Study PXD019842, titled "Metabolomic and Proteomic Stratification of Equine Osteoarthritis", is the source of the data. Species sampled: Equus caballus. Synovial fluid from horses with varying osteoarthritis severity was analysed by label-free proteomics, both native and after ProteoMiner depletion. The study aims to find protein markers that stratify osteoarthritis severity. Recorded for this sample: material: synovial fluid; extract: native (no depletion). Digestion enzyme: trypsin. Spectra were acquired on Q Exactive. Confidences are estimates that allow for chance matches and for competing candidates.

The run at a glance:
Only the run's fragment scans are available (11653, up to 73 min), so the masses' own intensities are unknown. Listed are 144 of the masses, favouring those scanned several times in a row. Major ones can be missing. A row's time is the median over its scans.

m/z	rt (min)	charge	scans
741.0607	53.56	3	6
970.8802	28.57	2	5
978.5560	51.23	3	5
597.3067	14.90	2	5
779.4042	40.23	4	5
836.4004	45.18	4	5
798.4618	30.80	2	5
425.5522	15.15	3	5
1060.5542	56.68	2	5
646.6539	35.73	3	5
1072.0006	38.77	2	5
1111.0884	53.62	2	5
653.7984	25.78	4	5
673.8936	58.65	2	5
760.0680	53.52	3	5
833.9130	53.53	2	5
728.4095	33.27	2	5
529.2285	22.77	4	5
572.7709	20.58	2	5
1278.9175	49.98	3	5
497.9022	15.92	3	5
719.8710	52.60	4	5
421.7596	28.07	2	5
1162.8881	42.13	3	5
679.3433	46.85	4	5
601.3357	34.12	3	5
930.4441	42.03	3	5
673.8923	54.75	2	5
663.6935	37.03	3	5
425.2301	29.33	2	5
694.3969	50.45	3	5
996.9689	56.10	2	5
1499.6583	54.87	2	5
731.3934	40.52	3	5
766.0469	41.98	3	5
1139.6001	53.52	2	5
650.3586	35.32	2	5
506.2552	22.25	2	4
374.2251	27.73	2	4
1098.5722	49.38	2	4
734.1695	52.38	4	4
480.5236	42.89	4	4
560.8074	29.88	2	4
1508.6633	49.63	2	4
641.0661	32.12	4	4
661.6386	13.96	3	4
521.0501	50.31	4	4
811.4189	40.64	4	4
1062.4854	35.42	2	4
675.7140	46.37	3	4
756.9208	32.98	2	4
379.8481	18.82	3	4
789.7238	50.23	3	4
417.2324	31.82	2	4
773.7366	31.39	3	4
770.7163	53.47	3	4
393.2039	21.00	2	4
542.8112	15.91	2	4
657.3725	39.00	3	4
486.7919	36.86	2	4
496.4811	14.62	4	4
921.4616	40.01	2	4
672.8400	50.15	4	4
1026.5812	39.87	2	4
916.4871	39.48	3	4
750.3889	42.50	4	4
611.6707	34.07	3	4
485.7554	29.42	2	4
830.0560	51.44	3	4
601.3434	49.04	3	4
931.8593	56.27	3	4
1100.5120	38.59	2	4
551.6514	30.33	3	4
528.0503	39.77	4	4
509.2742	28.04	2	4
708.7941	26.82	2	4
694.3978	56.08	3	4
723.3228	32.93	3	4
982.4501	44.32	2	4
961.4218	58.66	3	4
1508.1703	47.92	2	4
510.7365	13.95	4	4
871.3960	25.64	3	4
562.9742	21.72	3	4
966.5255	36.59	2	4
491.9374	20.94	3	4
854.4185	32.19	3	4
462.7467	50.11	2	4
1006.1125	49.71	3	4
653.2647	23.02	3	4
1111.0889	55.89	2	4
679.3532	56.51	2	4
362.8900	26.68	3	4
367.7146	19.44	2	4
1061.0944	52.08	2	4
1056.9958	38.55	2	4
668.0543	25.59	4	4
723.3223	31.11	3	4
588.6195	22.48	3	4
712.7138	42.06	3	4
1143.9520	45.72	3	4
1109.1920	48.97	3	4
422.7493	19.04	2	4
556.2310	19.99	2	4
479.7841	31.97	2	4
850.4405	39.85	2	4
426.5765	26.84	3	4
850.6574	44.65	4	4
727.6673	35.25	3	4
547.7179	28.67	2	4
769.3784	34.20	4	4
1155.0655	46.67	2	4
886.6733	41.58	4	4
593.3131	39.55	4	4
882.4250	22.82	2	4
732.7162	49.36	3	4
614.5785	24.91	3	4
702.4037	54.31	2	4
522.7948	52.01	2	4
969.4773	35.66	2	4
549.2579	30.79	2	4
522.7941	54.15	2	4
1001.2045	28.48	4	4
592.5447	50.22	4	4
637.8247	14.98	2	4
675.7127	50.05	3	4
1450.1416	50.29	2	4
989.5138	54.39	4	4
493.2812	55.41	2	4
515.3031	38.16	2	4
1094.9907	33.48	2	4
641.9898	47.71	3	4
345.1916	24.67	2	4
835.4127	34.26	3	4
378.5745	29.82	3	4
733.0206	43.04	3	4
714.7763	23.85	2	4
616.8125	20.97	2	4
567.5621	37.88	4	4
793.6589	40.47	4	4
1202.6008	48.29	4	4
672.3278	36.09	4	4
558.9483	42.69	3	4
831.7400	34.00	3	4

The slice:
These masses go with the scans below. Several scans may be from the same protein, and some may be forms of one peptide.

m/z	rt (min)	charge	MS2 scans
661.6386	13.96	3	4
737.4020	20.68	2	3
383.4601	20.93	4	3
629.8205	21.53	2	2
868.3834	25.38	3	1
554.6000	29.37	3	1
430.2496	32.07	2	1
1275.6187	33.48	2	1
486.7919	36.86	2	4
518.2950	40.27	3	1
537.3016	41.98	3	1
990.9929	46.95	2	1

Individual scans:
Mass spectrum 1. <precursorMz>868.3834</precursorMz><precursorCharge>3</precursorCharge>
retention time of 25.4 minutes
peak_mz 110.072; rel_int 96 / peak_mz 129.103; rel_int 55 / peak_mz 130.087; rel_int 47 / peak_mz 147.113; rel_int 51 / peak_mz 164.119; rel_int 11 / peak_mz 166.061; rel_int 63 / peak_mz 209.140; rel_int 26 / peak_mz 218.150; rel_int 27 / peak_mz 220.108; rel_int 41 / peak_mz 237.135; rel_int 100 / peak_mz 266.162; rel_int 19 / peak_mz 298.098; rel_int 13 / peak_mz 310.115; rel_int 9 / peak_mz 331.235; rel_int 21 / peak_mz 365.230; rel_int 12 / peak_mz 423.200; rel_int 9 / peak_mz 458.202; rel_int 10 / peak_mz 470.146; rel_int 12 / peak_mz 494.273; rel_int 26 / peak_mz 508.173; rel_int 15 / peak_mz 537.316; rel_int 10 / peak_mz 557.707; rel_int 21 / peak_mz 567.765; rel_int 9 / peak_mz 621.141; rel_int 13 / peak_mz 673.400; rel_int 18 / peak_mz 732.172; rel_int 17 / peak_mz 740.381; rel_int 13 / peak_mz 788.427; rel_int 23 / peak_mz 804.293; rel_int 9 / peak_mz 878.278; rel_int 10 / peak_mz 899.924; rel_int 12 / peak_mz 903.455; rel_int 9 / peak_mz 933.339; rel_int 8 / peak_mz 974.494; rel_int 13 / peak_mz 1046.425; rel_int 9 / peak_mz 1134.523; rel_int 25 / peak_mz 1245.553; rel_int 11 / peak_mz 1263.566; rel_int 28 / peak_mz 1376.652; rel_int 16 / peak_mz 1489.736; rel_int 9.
Assignments: y1 +K 147.11, y2 +A 218.15, y3 +L 331.24, y6 +RAD 673.40, y7 +D 788.43, y8 +D 903.46, y9 +A 974.49, y10 +C[+57.0215] 1134.52, y10++ 567.77, y11 +E 1263.57, y12 +L 1376.65, y13 +L 1489.74, y16++ +HGD 899.92, b2 +VH 237.14, b3 +K 365.23, b4 +E 494.27, b9++ 557.71, y1-H2O 129.10, y1-NH3 130.09, y11-H2O 1245.55, y18-H2O++ 1046.43, a2 209.14, int. HK 266.16, int. C[+57.0215]H 298.10, int. HGD 310.12, int. HGDL 423.20, int. ADDR 458.20, int. C[+57.0215]HGD 470.15, imm H 110.07
Sequence: VHKEC[+47.9847]C[+57.0215]HGDLLEC[+57.0215]ADDRADLAK (0.90)

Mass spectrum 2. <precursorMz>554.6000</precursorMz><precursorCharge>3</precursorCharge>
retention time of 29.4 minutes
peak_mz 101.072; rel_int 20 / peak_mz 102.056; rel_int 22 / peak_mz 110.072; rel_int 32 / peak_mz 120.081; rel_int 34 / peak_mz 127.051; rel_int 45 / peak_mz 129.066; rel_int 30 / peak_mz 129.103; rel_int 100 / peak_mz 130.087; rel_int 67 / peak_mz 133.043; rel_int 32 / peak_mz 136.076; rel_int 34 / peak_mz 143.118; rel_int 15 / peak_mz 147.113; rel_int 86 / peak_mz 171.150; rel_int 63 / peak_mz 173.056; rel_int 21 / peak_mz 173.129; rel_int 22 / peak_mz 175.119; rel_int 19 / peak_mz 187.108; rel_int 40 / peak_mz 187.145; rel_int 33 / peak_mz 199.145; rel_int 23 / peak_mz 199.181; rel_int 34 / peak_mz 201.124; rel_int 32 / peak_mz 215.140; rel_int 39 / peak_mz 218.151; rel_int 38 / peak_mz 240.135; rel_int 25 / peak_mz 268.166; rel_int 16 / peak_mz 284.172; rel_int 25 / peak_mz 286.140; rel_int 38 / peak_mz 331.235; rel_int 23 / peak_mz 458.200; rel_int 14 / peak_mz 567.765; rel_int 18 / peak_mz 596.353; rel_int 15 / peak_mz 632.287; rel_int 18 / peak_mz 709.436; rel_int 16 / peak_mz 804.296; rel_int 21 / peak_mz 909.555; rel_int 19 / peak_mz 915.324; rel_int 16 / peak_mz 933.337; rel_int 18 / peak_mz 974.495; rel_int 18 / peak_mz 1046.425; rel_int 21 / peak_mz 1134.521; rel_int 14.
Relative to scan 1, the neutral mass is about 941.35 Da lighter. Shared peaks include that scan's y1, y2, y3, y9, y10 and y10++.
Assignments: y1 +K 147.11, y2 +A 218.15, y3 +L 331.24, y9 974.50, y10 +C[+57.0215] 1134.52, y10++ 567.77, y11++ +E 632.29, b2 +GD 173.06, b3 +L 286.14, y1-H2O 129.10, y1-NH3 130.09, y2-NH3 201.12, int. ADDR 458.20, imm E 102.06, imm C(cam) 133.04
Sequence: GDLLEC[+57.0215]ADDRADLAK (0.99)

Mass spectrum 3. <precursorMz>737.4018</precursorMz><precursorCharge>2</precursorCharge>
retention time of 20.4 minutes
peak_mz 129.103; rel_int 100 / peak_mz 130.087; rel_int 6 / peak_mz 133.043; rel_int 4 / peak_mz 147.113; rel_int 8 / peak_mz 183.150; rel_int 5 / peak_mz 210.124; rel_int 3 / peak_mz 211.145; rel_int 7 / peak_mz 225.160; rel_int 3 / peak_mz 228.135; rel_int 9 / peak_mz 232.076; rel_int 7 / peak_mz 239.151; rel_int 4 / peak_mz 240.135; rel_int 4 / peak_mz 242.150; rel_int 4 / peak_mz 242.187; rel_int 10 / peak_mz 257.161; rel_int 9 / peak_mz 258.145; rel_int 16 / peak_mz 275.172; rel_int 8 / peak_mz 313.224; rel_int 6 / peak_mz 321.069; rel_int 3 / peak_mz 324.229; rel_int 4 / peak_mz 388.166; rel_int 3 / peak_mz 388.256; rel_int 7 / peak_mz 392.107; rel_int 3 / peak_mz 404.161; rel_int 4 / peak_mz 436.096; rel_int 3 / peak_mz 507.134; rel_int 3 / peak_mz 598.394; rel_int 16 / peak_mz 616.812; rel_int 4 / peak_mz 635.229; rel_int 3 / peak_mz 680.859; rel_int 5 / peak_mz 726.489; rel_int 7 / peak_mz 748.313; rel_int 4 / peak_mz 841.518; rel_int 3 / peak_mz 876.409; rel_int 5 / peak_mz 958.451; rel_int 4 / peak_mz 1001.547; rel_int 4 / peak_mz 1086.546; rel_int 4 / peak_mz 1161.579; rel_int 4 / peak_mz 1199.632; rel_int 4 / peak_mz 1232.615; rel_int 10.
Assignments: y1 +K 147.11, y2 +Q 275.17, y3 +L 388.26, y5 +PL 598.39, y6 +K 726.49, y7 +D 841.52, y8 +C[+57.0215] 1001.55, y9 +C[+57.0215] 1161.58, y10 +A 1232.62, y10++ 616.81, y11++ +K 680.86, b2 +LK 242.19, b3 +A 313.22, b6 +C[+57.0215]C[+57.0215]D 748.31, b7 +K 876.41, b9 +PL 1086.55, b10 +L 1199.63, y1-H2O 129.10, y1-NH3 130.09, y2-H2O 257.16, y2-NH3 258.15, b2-NH3 225.16, int. PL-CO 183.15, int. PL 211.15, int. AC[+57.0215] 232.08, int. LQ 242.15, int. C[+57.0215]C[+57.0215] 321.07, int. PLL 324.23, int. AC[+57.0215]C[+57.0215] 392.11, int. C[+57.0215]DK 404.16, int. C[+57.0215]C[+57.0215]D 436.10, int. AC[+57.0215]C[+57.0215]D 507.13, imm C(cam) 133.04
Sequence: LKAC[+57.0215]C[+57.0215]DKPLLQK (0.99)

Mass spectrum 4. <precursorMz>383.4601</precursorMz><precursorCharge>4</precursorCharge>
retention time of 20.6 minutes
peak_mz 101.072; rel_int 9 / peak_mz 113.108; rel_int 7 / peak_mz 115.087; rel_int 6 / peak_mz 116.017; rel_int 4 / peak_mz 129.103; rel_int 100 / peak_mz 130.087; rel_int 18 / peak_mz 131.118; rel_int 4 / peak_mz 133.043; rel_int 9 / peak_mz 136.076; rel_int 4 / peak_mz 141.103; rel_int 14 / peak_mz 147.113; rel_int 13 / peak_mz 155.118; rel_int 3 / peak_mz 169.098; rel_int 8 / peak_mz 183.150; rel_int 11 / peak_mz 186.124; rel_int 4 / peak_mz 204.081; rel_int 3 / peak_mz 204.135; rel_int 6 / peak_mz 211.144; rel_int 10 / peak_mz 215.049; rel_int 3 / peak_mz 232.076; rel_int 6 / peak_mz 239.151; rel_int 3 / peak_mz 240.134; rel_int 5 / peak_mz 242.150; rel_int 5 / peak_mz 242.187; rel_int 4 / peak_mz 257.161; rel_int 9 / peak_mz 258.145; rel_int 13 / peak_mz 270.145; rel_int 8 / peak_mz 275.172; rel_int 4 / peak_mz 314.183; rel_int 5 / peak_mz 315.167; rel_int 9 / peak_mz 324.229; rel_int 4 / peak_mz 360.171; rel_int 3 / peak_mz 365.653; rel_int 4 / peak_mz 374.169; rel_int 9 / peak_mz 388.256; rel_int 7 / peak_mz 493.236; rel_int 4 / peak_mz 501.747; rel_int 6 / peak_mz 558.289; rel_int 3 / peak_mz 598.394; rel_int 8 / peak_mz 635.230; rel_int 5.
Assignments: y1 +K 147.11, y2 +Q 275.17, y3 +L 388.26, y5 +PL 598.39, y1-H2O 129.10, y1-NH3 130.09, y2-H2O 257.16, y2-NH3 258.15, b2-H2O++ 141.10, int. PLL 324.23, int. KAC[+57.0215] 360.17, imm Q 101.07, imm C(cam) 133.04
Sequence: [+57.0215]-LKAC[+57.0215]C[+57.0215]DKPLLQK (0.20) / LKAC[+57.0215]C[+57.0215]DK[+57.0215]PLLQK (0.10) / something unlisted (0.70)

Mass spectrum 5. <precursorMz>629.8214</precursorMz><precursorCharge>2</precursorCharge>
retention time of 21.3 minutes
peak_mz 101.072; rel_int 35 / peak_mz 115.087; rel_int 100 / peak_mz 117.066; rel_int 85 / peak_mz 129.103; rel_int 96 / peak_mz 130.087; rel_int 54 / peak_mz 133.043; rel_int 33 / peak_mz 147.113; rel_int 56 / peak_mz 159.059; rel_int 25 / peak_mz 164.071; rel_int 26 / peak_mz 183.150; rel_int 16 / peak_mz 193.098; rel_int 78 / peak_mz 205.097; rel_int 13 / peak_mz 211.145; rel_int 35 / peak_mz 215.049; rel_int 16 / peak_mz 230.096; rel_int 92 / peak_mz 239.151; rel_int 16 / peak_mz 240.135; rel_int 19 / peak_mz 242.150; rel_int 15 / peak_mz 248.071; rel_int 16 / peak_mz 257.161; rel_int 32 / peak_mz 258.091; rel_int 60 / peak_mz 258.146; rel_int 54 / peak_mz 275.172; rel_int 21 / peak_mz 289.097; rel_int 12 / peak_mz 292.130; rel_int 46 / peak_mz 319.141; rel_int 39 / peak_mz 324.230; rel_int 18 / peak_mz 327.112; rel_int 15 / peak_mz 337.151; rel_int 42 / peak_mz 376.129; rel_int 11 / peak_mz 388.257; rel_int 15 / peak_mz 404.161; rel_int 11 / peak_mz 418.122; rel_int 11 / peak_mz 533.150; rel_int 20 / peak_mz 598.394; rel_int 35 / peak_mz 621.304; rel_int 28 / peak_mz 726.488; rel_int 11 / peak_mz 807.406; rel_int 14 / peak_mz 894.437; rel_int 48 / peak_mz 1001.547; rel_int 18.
Against scan 3, the neutral mass is about 215.16 Da lighter. Recurring here: scan 3's y1, y2, y3, y5, y6 and y8. Shifted by that mass: that scan's b6 to 533.15 (b4 here).
Assignments: y1 +K 147.11, y2 +Q 275.17, y3 +L 388.26, y5 +PL 598.39, y6 +K 726.49, y8 +C[+57.0215]D 1001.55, b2 +[+26.0157]-AC[+57.0215] 258.09, b3 +C[+57.0215] 418.12, b4 +D 533.15, y1-H2O 129.10, y1-NH3 130.09, y2-H2O 257.16, y2-NH3 258.15, a2 230.10, p-NH3++ 621.30, int. PLL 324.23, int. C[+57.0215]DK 404.16, imm Q 101.07, imm C(cam) 133.04
Sequence: [+26.0157]-AC[+57.0215]C[+57.0215]DKPLLQK (0.90)

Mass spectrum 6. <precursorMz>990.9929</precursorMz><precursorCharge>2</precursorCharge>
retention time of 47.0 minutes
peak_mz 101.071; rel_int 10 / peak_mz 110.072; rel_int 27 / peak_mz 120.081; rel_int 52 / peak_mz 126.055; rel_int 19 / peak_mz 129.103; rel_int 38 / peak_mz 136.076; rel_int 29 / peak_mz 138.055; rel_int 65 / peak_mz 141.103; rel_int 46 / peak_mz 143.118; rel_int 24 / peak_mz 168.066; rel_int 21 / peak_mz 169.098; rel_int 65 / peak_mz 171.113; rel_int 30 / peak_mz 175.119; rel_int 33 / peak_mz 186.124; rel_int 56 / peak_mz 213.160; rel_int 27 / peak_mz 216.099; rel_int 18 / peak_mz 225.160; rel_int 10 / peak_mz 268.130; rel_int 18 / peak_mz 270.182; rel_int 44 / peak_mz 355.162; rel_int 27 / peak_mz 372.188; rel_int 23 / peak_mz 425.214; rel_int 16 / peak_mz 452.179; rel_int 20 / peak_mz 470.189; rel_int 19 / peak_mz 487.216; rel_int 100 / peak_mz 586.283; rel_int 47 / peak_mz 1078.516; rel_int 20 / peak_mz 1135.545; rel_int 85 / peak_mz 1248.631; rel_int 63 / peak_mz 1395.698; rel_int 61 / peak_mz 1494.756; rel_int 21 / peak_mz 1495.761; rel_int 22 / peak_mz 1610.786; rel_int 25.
Assignments: y1 +R 175.12, y3 +YS 425.21, y8 1078.52, y9 +G 1135.55, y10 +L 1248.63, y11 +F 1395.70, y12 +V 1494.76, b3 +[+57.0215]-DAK 372.19, b4 +D 487.22, b5 +V 586.28, b3-NH3 355.16, b4-NH3 470.19, a2 216.10, int. LG-CO 143.12, int. LG 171.11, imm F 120.08, imm Y 136.08, y12 M+1 1495.76
Sequence: [+57.0215]-DAKDVFLGTFLYEYSR (0.55) / DAK[+57.0215]DVFLGTFLYEYSR (0.10) / something unlisted (0.35)

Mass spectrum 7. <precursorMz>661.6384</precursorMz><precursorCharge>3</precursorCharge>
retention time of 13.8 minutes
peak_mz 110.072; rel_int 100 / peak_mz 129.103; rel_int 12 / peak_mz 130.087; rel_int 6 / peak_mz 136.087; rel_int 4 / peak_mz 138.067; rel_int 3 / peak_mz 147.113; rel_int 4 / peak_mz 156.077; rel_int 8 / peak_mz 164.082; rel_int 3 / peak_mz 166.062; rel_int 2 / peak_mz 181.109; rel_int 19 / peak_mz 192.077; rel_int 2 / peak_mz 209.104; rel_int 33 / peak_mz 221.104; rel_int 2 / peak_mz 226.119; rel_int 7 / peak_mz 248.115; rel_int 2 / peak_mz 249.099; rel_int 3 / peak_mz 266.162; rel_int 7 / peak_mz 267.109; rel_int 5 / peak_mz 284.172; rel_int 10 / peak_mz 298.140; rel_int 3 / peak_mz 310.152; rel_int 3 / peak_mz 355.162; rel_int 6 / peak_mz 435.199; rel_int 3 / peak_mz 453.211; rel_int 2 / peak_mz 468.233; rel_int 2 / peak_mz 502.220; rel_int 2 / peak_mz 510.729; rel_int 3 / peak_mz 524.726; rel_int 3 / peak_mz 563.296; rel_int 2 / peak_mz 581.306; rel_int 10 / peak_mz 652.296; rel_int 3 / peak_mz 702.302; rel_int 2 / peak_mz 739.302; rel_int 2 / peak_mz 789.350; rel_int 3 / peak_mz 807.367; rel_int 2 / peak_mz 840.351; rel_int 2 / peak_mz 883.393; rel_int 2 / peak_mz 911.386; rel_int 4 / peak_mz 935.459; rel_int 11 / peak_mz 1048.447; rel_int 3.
Assignments: y1 +K 147.11, y2 +H 284.17, y5 +PAE 581.31, y8 +PQE 935.46, y8++ 468.23, b2 +HA 209.10, b3 +T 310.15, b8 911.39, b9 +H 1048.45, b9++ 524.73, y1-H2O 129.10, y1-NH3 130.09, y2-H2O 266.16, y5-H2O 563.30, a2 181.11, a8 883.39, int. PQ 226.12, int. EH-H2O 249.10, int. EH 267.11, int. EPA 298.14, int. PQE 355.16, int. PAEH 435.20, int. PQEPAE 652.30, imm H 110.07
Sequence: HATKDDNEHPQEPAEHK (0.90)

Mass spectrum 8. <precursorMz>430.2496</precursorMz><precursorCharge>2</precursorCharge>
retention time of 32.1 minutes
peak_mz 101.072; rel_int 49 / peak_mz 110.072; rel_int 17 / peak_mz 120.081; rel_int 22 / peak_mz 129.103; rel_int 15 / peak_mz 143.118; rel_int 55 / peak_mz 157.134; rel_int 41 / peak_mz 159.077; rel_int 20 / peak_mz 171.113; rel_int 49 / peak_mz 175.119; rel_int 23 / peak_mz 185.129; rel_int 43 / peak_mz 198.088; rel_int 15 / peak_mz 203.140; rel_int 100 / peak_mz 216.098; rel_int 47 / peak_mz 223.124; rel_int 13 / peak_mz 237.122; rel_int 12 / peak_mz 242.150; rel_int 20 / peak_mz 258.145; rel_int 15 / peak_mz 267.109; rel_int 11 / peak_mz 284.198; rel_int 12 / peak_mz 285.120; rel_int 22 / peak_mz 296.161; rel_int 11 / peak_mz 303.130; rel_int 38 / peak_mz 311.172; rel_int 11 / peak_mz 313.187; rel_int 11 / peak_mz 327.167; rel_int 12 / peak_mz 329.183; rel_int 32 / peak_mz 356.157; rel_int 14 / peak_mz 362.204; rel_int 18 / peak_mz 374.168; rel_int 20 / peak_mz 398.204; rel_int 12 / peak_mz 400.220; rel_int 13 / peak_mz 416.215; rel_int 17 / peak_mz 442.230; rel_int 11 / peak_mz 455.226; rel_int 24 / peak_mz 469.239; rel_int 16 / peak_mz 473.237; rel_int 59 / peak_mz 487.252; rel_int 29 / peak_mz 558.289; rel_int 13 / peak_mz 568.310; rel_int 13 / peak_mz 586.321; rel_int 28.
Assignments: y2 +LA 203.14, b2 +VA 171.11, b3 +S 258.15, b5 +SQ 473.24, b6 +L 586.32, y2-H2O 185.13, b4-H2O 327.17, b5-H2O 455.23, b6-H2O 568.31, a2 143.12, int. SSQ-H2O 285.12, int. SSQ 303.13, int. SQL-H2O 311.17, int. QLA 313.19, int. SQL 329.18, int. ASSQ 374.17, int. SQLA 400.22, int. SSQL 416.22, imm Q 101.07
Sequence: VASSQLALA (0.99)

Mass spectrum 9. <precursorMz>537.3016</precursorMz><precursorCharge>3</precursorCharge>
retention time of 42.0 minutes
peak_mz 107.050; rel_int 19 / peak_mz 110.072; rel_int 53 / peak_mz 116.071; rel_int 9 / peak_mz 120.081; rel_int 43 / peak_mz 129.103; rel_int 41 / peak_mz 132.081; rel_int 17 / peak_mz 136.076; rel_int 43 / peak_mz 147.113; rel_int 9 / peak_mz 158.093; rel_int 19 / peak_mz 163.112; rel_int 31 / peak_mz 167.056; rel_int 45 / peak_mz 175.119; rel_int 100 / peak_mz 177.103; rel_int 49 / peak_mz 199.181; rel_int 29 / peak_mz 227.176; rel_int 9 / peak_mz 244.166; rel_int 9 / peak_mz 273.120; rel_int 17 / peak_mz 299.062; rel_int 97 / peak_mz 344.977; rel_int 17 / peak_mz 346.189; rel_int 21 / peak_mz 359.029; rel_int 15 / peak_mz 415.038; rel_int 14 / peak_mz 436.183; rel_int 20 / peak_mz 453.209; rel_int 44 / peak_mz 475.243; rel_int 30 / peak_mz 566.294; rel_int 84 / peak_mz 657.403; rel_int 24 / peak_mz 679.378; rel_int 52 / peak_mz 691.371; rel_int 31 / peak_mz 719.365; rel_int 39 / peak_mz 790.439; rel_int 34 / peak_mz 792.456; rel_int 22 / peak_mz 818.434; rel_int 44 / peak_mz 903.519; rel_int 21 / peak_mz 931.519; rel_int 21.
Assignments: y1 +R 175.12, y3 +YD 453.21, y4 +I 566.29, y5 +I 679.38, y6 +L 792.46, b3 +[+57.0215]-FNR 475.24, b5 +PF 719.37, b6 +V 818.43, b7 +L 931.52, y1-NH3 158.09, y2-NH3 273.12, y3-NH3 436.18, a1 177.10, a5 691.37, a6 790.44, a7 903.52, int. LI-CO 199.18, int. LI 227.18, imm F 120.08, imm Y 136.08
Sequence: [+57.0215]-FNRPFVLIIYDR (0.70) / something unlisted (0.30)

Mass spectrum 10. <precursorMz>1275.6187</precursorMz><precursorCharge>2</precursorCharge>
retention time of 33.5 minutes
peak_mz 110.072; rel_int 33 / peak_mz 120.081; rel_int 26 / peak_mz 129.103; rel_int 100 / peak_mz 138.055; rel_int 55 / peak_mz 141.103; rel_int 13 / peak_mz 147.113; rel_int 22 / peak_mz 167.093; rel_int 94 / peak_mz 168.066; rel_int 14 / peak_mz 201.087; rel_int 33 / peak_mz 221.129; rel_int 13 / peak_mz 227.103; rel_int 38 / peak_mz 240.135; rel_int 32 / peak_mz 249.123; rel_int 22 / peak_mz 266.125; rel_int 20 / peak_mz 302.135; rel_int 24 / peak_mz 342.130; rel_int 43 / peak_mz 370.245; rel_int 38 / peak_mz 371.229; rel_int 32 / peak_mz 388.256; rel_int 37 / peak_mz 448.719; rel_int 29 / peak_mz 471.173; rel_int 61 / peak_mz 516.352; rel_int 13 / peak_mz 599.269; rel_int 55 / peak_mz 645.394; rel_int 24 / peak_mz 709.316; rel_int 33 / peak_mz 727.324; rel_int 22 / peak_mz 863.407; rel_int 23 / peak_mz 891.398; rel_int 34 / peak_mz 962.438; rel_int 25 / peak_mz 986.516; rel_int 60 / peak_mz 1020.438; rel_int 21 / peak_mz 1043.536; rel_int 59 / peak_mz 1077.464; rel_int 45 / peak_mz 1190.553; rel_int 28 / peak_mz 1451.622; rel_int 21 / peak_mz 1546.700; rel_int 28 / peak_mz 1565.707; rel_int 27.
Assignments: y1 +K 147.11, y3 +QI 388.26, y4 +K 516.35, y5 +E 645.39, y8 +PED 986.52, b2 +AE 201.09, b3 +T 302.14, b7 891.40, b8 +A 962.44, b9 +D 1077.46, b10 +I 1190.55, b12 +C[+57.0215]T 1451.62, y1-H2O 129.10, y3-H2O 370.25, y3-NH3 371.23, b13-H2O 1546.70, a7 863.41, int. PED 342.13, int. PEDE 471.17, int. PEDEK 599.27, int. PEDEKQ 727.32, imm H 110.07, imm F 120.08
Sequence: AETFTFH[+57.0215]ADIC[+57.0215]TLPEDEKQIK (0.70) / something unlisted (0.30)

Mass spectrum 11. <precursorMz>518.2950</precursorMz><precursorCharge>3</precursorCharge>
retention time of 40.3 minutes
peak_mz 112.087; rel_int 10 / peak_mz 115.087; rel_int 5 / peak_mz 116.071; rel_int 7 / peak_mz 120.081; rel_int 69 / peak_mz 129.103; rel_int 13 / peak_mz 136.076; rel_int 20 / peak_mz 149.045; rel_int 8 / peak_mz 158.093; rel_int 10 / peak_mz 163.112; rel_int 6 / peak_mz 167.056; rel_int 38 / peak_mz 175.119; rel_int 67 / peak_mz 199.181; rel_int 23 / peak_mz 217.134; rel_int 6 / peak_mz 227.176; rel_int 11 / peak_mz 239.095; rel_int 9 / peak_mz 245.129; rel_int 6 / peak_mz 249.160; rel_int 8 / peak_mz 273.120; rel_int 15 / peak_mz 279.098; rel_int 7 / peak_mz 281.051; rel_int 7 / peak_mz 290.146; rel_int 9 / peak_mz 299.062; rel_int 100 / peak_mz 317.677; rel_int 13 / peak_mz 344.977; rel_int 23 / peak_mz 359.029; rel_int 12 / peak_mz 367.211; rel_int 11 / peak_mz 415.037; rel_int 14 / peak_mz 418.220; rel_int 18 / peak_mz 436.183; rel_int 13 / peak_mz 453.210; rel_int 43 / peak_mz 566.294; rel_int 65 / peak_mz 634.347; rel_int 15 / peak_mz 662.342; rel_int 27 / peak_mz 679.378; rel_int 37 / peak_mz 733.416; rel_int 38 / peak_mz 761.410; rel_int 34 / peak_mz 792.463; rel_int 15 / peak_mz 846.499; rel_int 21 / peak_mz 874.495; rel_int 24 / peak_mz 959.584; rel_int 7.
Assignments: y1 +R 175.12, y2 +D 290.15, y3 +Y 453.21, y4 +I 566.29, y5 +I 679.38, y6 +L 792.46, b3 +FNR 418.22, b5 +PF 662.34, b6 +V 761.41, b7 +L 874.50, y1-NH3 158.09, y2-NH3 273.12, y3-NH3 436.18, a5 634.35, a6 733.42, a7 846.50, int. LI-CO 199.18, int. PF-CO 217.13, int. LI 227.18, int. PF 245.13, int. YD 279.10, imm R-NH3 112.09, imm F 120.08, imm Y 136.08
Sequence: FNRPFVLIIYDR (0.99)

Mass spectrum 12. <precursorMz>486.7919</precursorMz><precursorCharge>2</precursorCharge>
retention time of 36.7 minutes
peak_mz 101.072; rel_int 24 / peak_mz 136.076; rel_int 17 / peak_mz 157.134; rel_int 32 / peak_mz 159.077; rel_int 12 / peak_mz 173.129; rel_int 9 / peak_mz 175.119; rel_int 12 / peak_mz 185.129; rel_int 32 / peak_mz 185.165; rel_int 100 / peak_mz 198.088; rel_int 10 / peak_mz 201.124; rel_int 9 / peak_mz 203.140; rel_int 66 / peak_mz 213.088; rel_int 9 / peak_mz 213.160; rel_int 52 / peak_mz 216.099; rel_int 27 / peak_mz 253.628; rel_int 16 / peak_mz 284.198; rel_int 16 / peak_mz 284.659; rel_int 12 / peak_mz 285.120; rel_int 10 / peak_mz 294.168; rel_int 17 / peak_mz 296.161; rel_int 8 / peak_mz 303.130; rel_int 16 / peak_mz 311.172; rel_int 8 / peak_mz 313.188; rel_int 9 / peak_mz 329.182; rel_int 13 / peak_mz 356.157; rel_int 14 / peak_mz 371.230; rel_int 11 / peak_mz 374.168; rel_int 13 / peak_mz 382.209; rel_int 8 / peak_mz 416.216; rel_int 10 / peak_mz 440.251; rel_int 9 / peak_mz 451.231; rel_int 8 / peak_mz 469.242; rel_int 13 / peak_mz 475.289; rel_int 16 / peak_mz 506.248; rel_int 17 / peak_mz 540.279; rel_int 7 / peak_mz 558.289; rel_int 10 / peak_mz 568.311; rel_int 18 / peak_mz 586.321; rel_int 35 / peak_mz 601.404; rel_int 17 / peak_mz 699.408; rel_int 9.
Relative to scan 8, the neutral mass is about 113.08 Da heavier. Shared peaks include scan 8's y2. Shifted by that mass: that scan's b2 to 284.20 (b3 here), b3 to 371.23 (b4 here), b5 to 586.32 (b6 here), b6 to 699.41 (b7 here).
Assignments: y2 +LA 203.14, b2 +LV 213.16, b3 +A 284.20, b4 +S 371.23, b6 +SQ 586.32, b7 +L 699.41, y2-H2O 185.13, b5-H2O 440.25, b6-H2O 568.31, a2 185.17, int. AS 159.08, int. SQ-H2O 198.09, int. SQ 216.10, int. SSQ-H2O 285.12, int. SSQ 303.13, int. SQL-H2O 311.17, int. QLA 313.19, int. SQL 329.18, int. ASSQ 374.17, int. SSQL 416.22, imm Q 101.07
Sequence: LVASSQLALA (0.99)

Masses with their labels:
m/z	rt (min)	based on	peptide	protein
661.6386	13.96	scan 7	HATKDDNEHPQEPAEHK	SERPINA1
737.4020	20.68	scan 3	LKAC[+57.0215]C[+57.0215]DKPLLQK	ALB
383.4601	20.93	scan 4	[+57.0215]-LKAC[+57.0215]C[+57.0215]DKPLLQK (only a guess)	ALB, if the peptide is right
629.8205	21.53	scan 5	[+26.0157]-AC[+57.0215]C[+57.0215]DKPLLQK	ALB
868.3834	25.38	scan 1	VHKEC[+47.9847]C[+57.0215]HGDLLEC[+57.0215]ADDRADLAK	ALB
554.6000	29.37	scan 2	GDLLEC[+57.0215]ADDRADLAK	ALB
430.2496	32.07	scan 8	VASSQLALA	ALB
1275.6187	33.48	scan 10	AETFTFH[+57.0215]ADIC[+57.0215]TLPEDEKQIK (uncertain)	ALB, if the peptide is right
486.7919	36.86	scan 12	LVASSQLALA	ALB
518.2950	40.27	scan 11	FNRPFVLIIYDR	SERPINA1
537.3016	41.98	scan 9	[+57.0215]-FNRPFVLIIYDR (uncertain)	SERPINA1, if the peptide is right
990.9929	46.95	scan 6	[+57.0215]-DAKDVFLGTFLYEYSR (uncertain)	ALB, if the peptide is right

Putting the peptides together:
- Scans 1, 2, 3, 5, 8 and 12: 6 peptides of Albumin (ALB, P35747). These scans cover residues 264-285, 298-309 and 598-607 of its 607 residues. Scans 4, 6 and 10 may belong here too.
- Scans 7 and 11: 2 peptides of Serpin family A member 1 (SERPINA1, A0A5F5PRE7). These scans cover residues 36-52 and 434-445 of its 462 residues. Scan 9 may belong here too.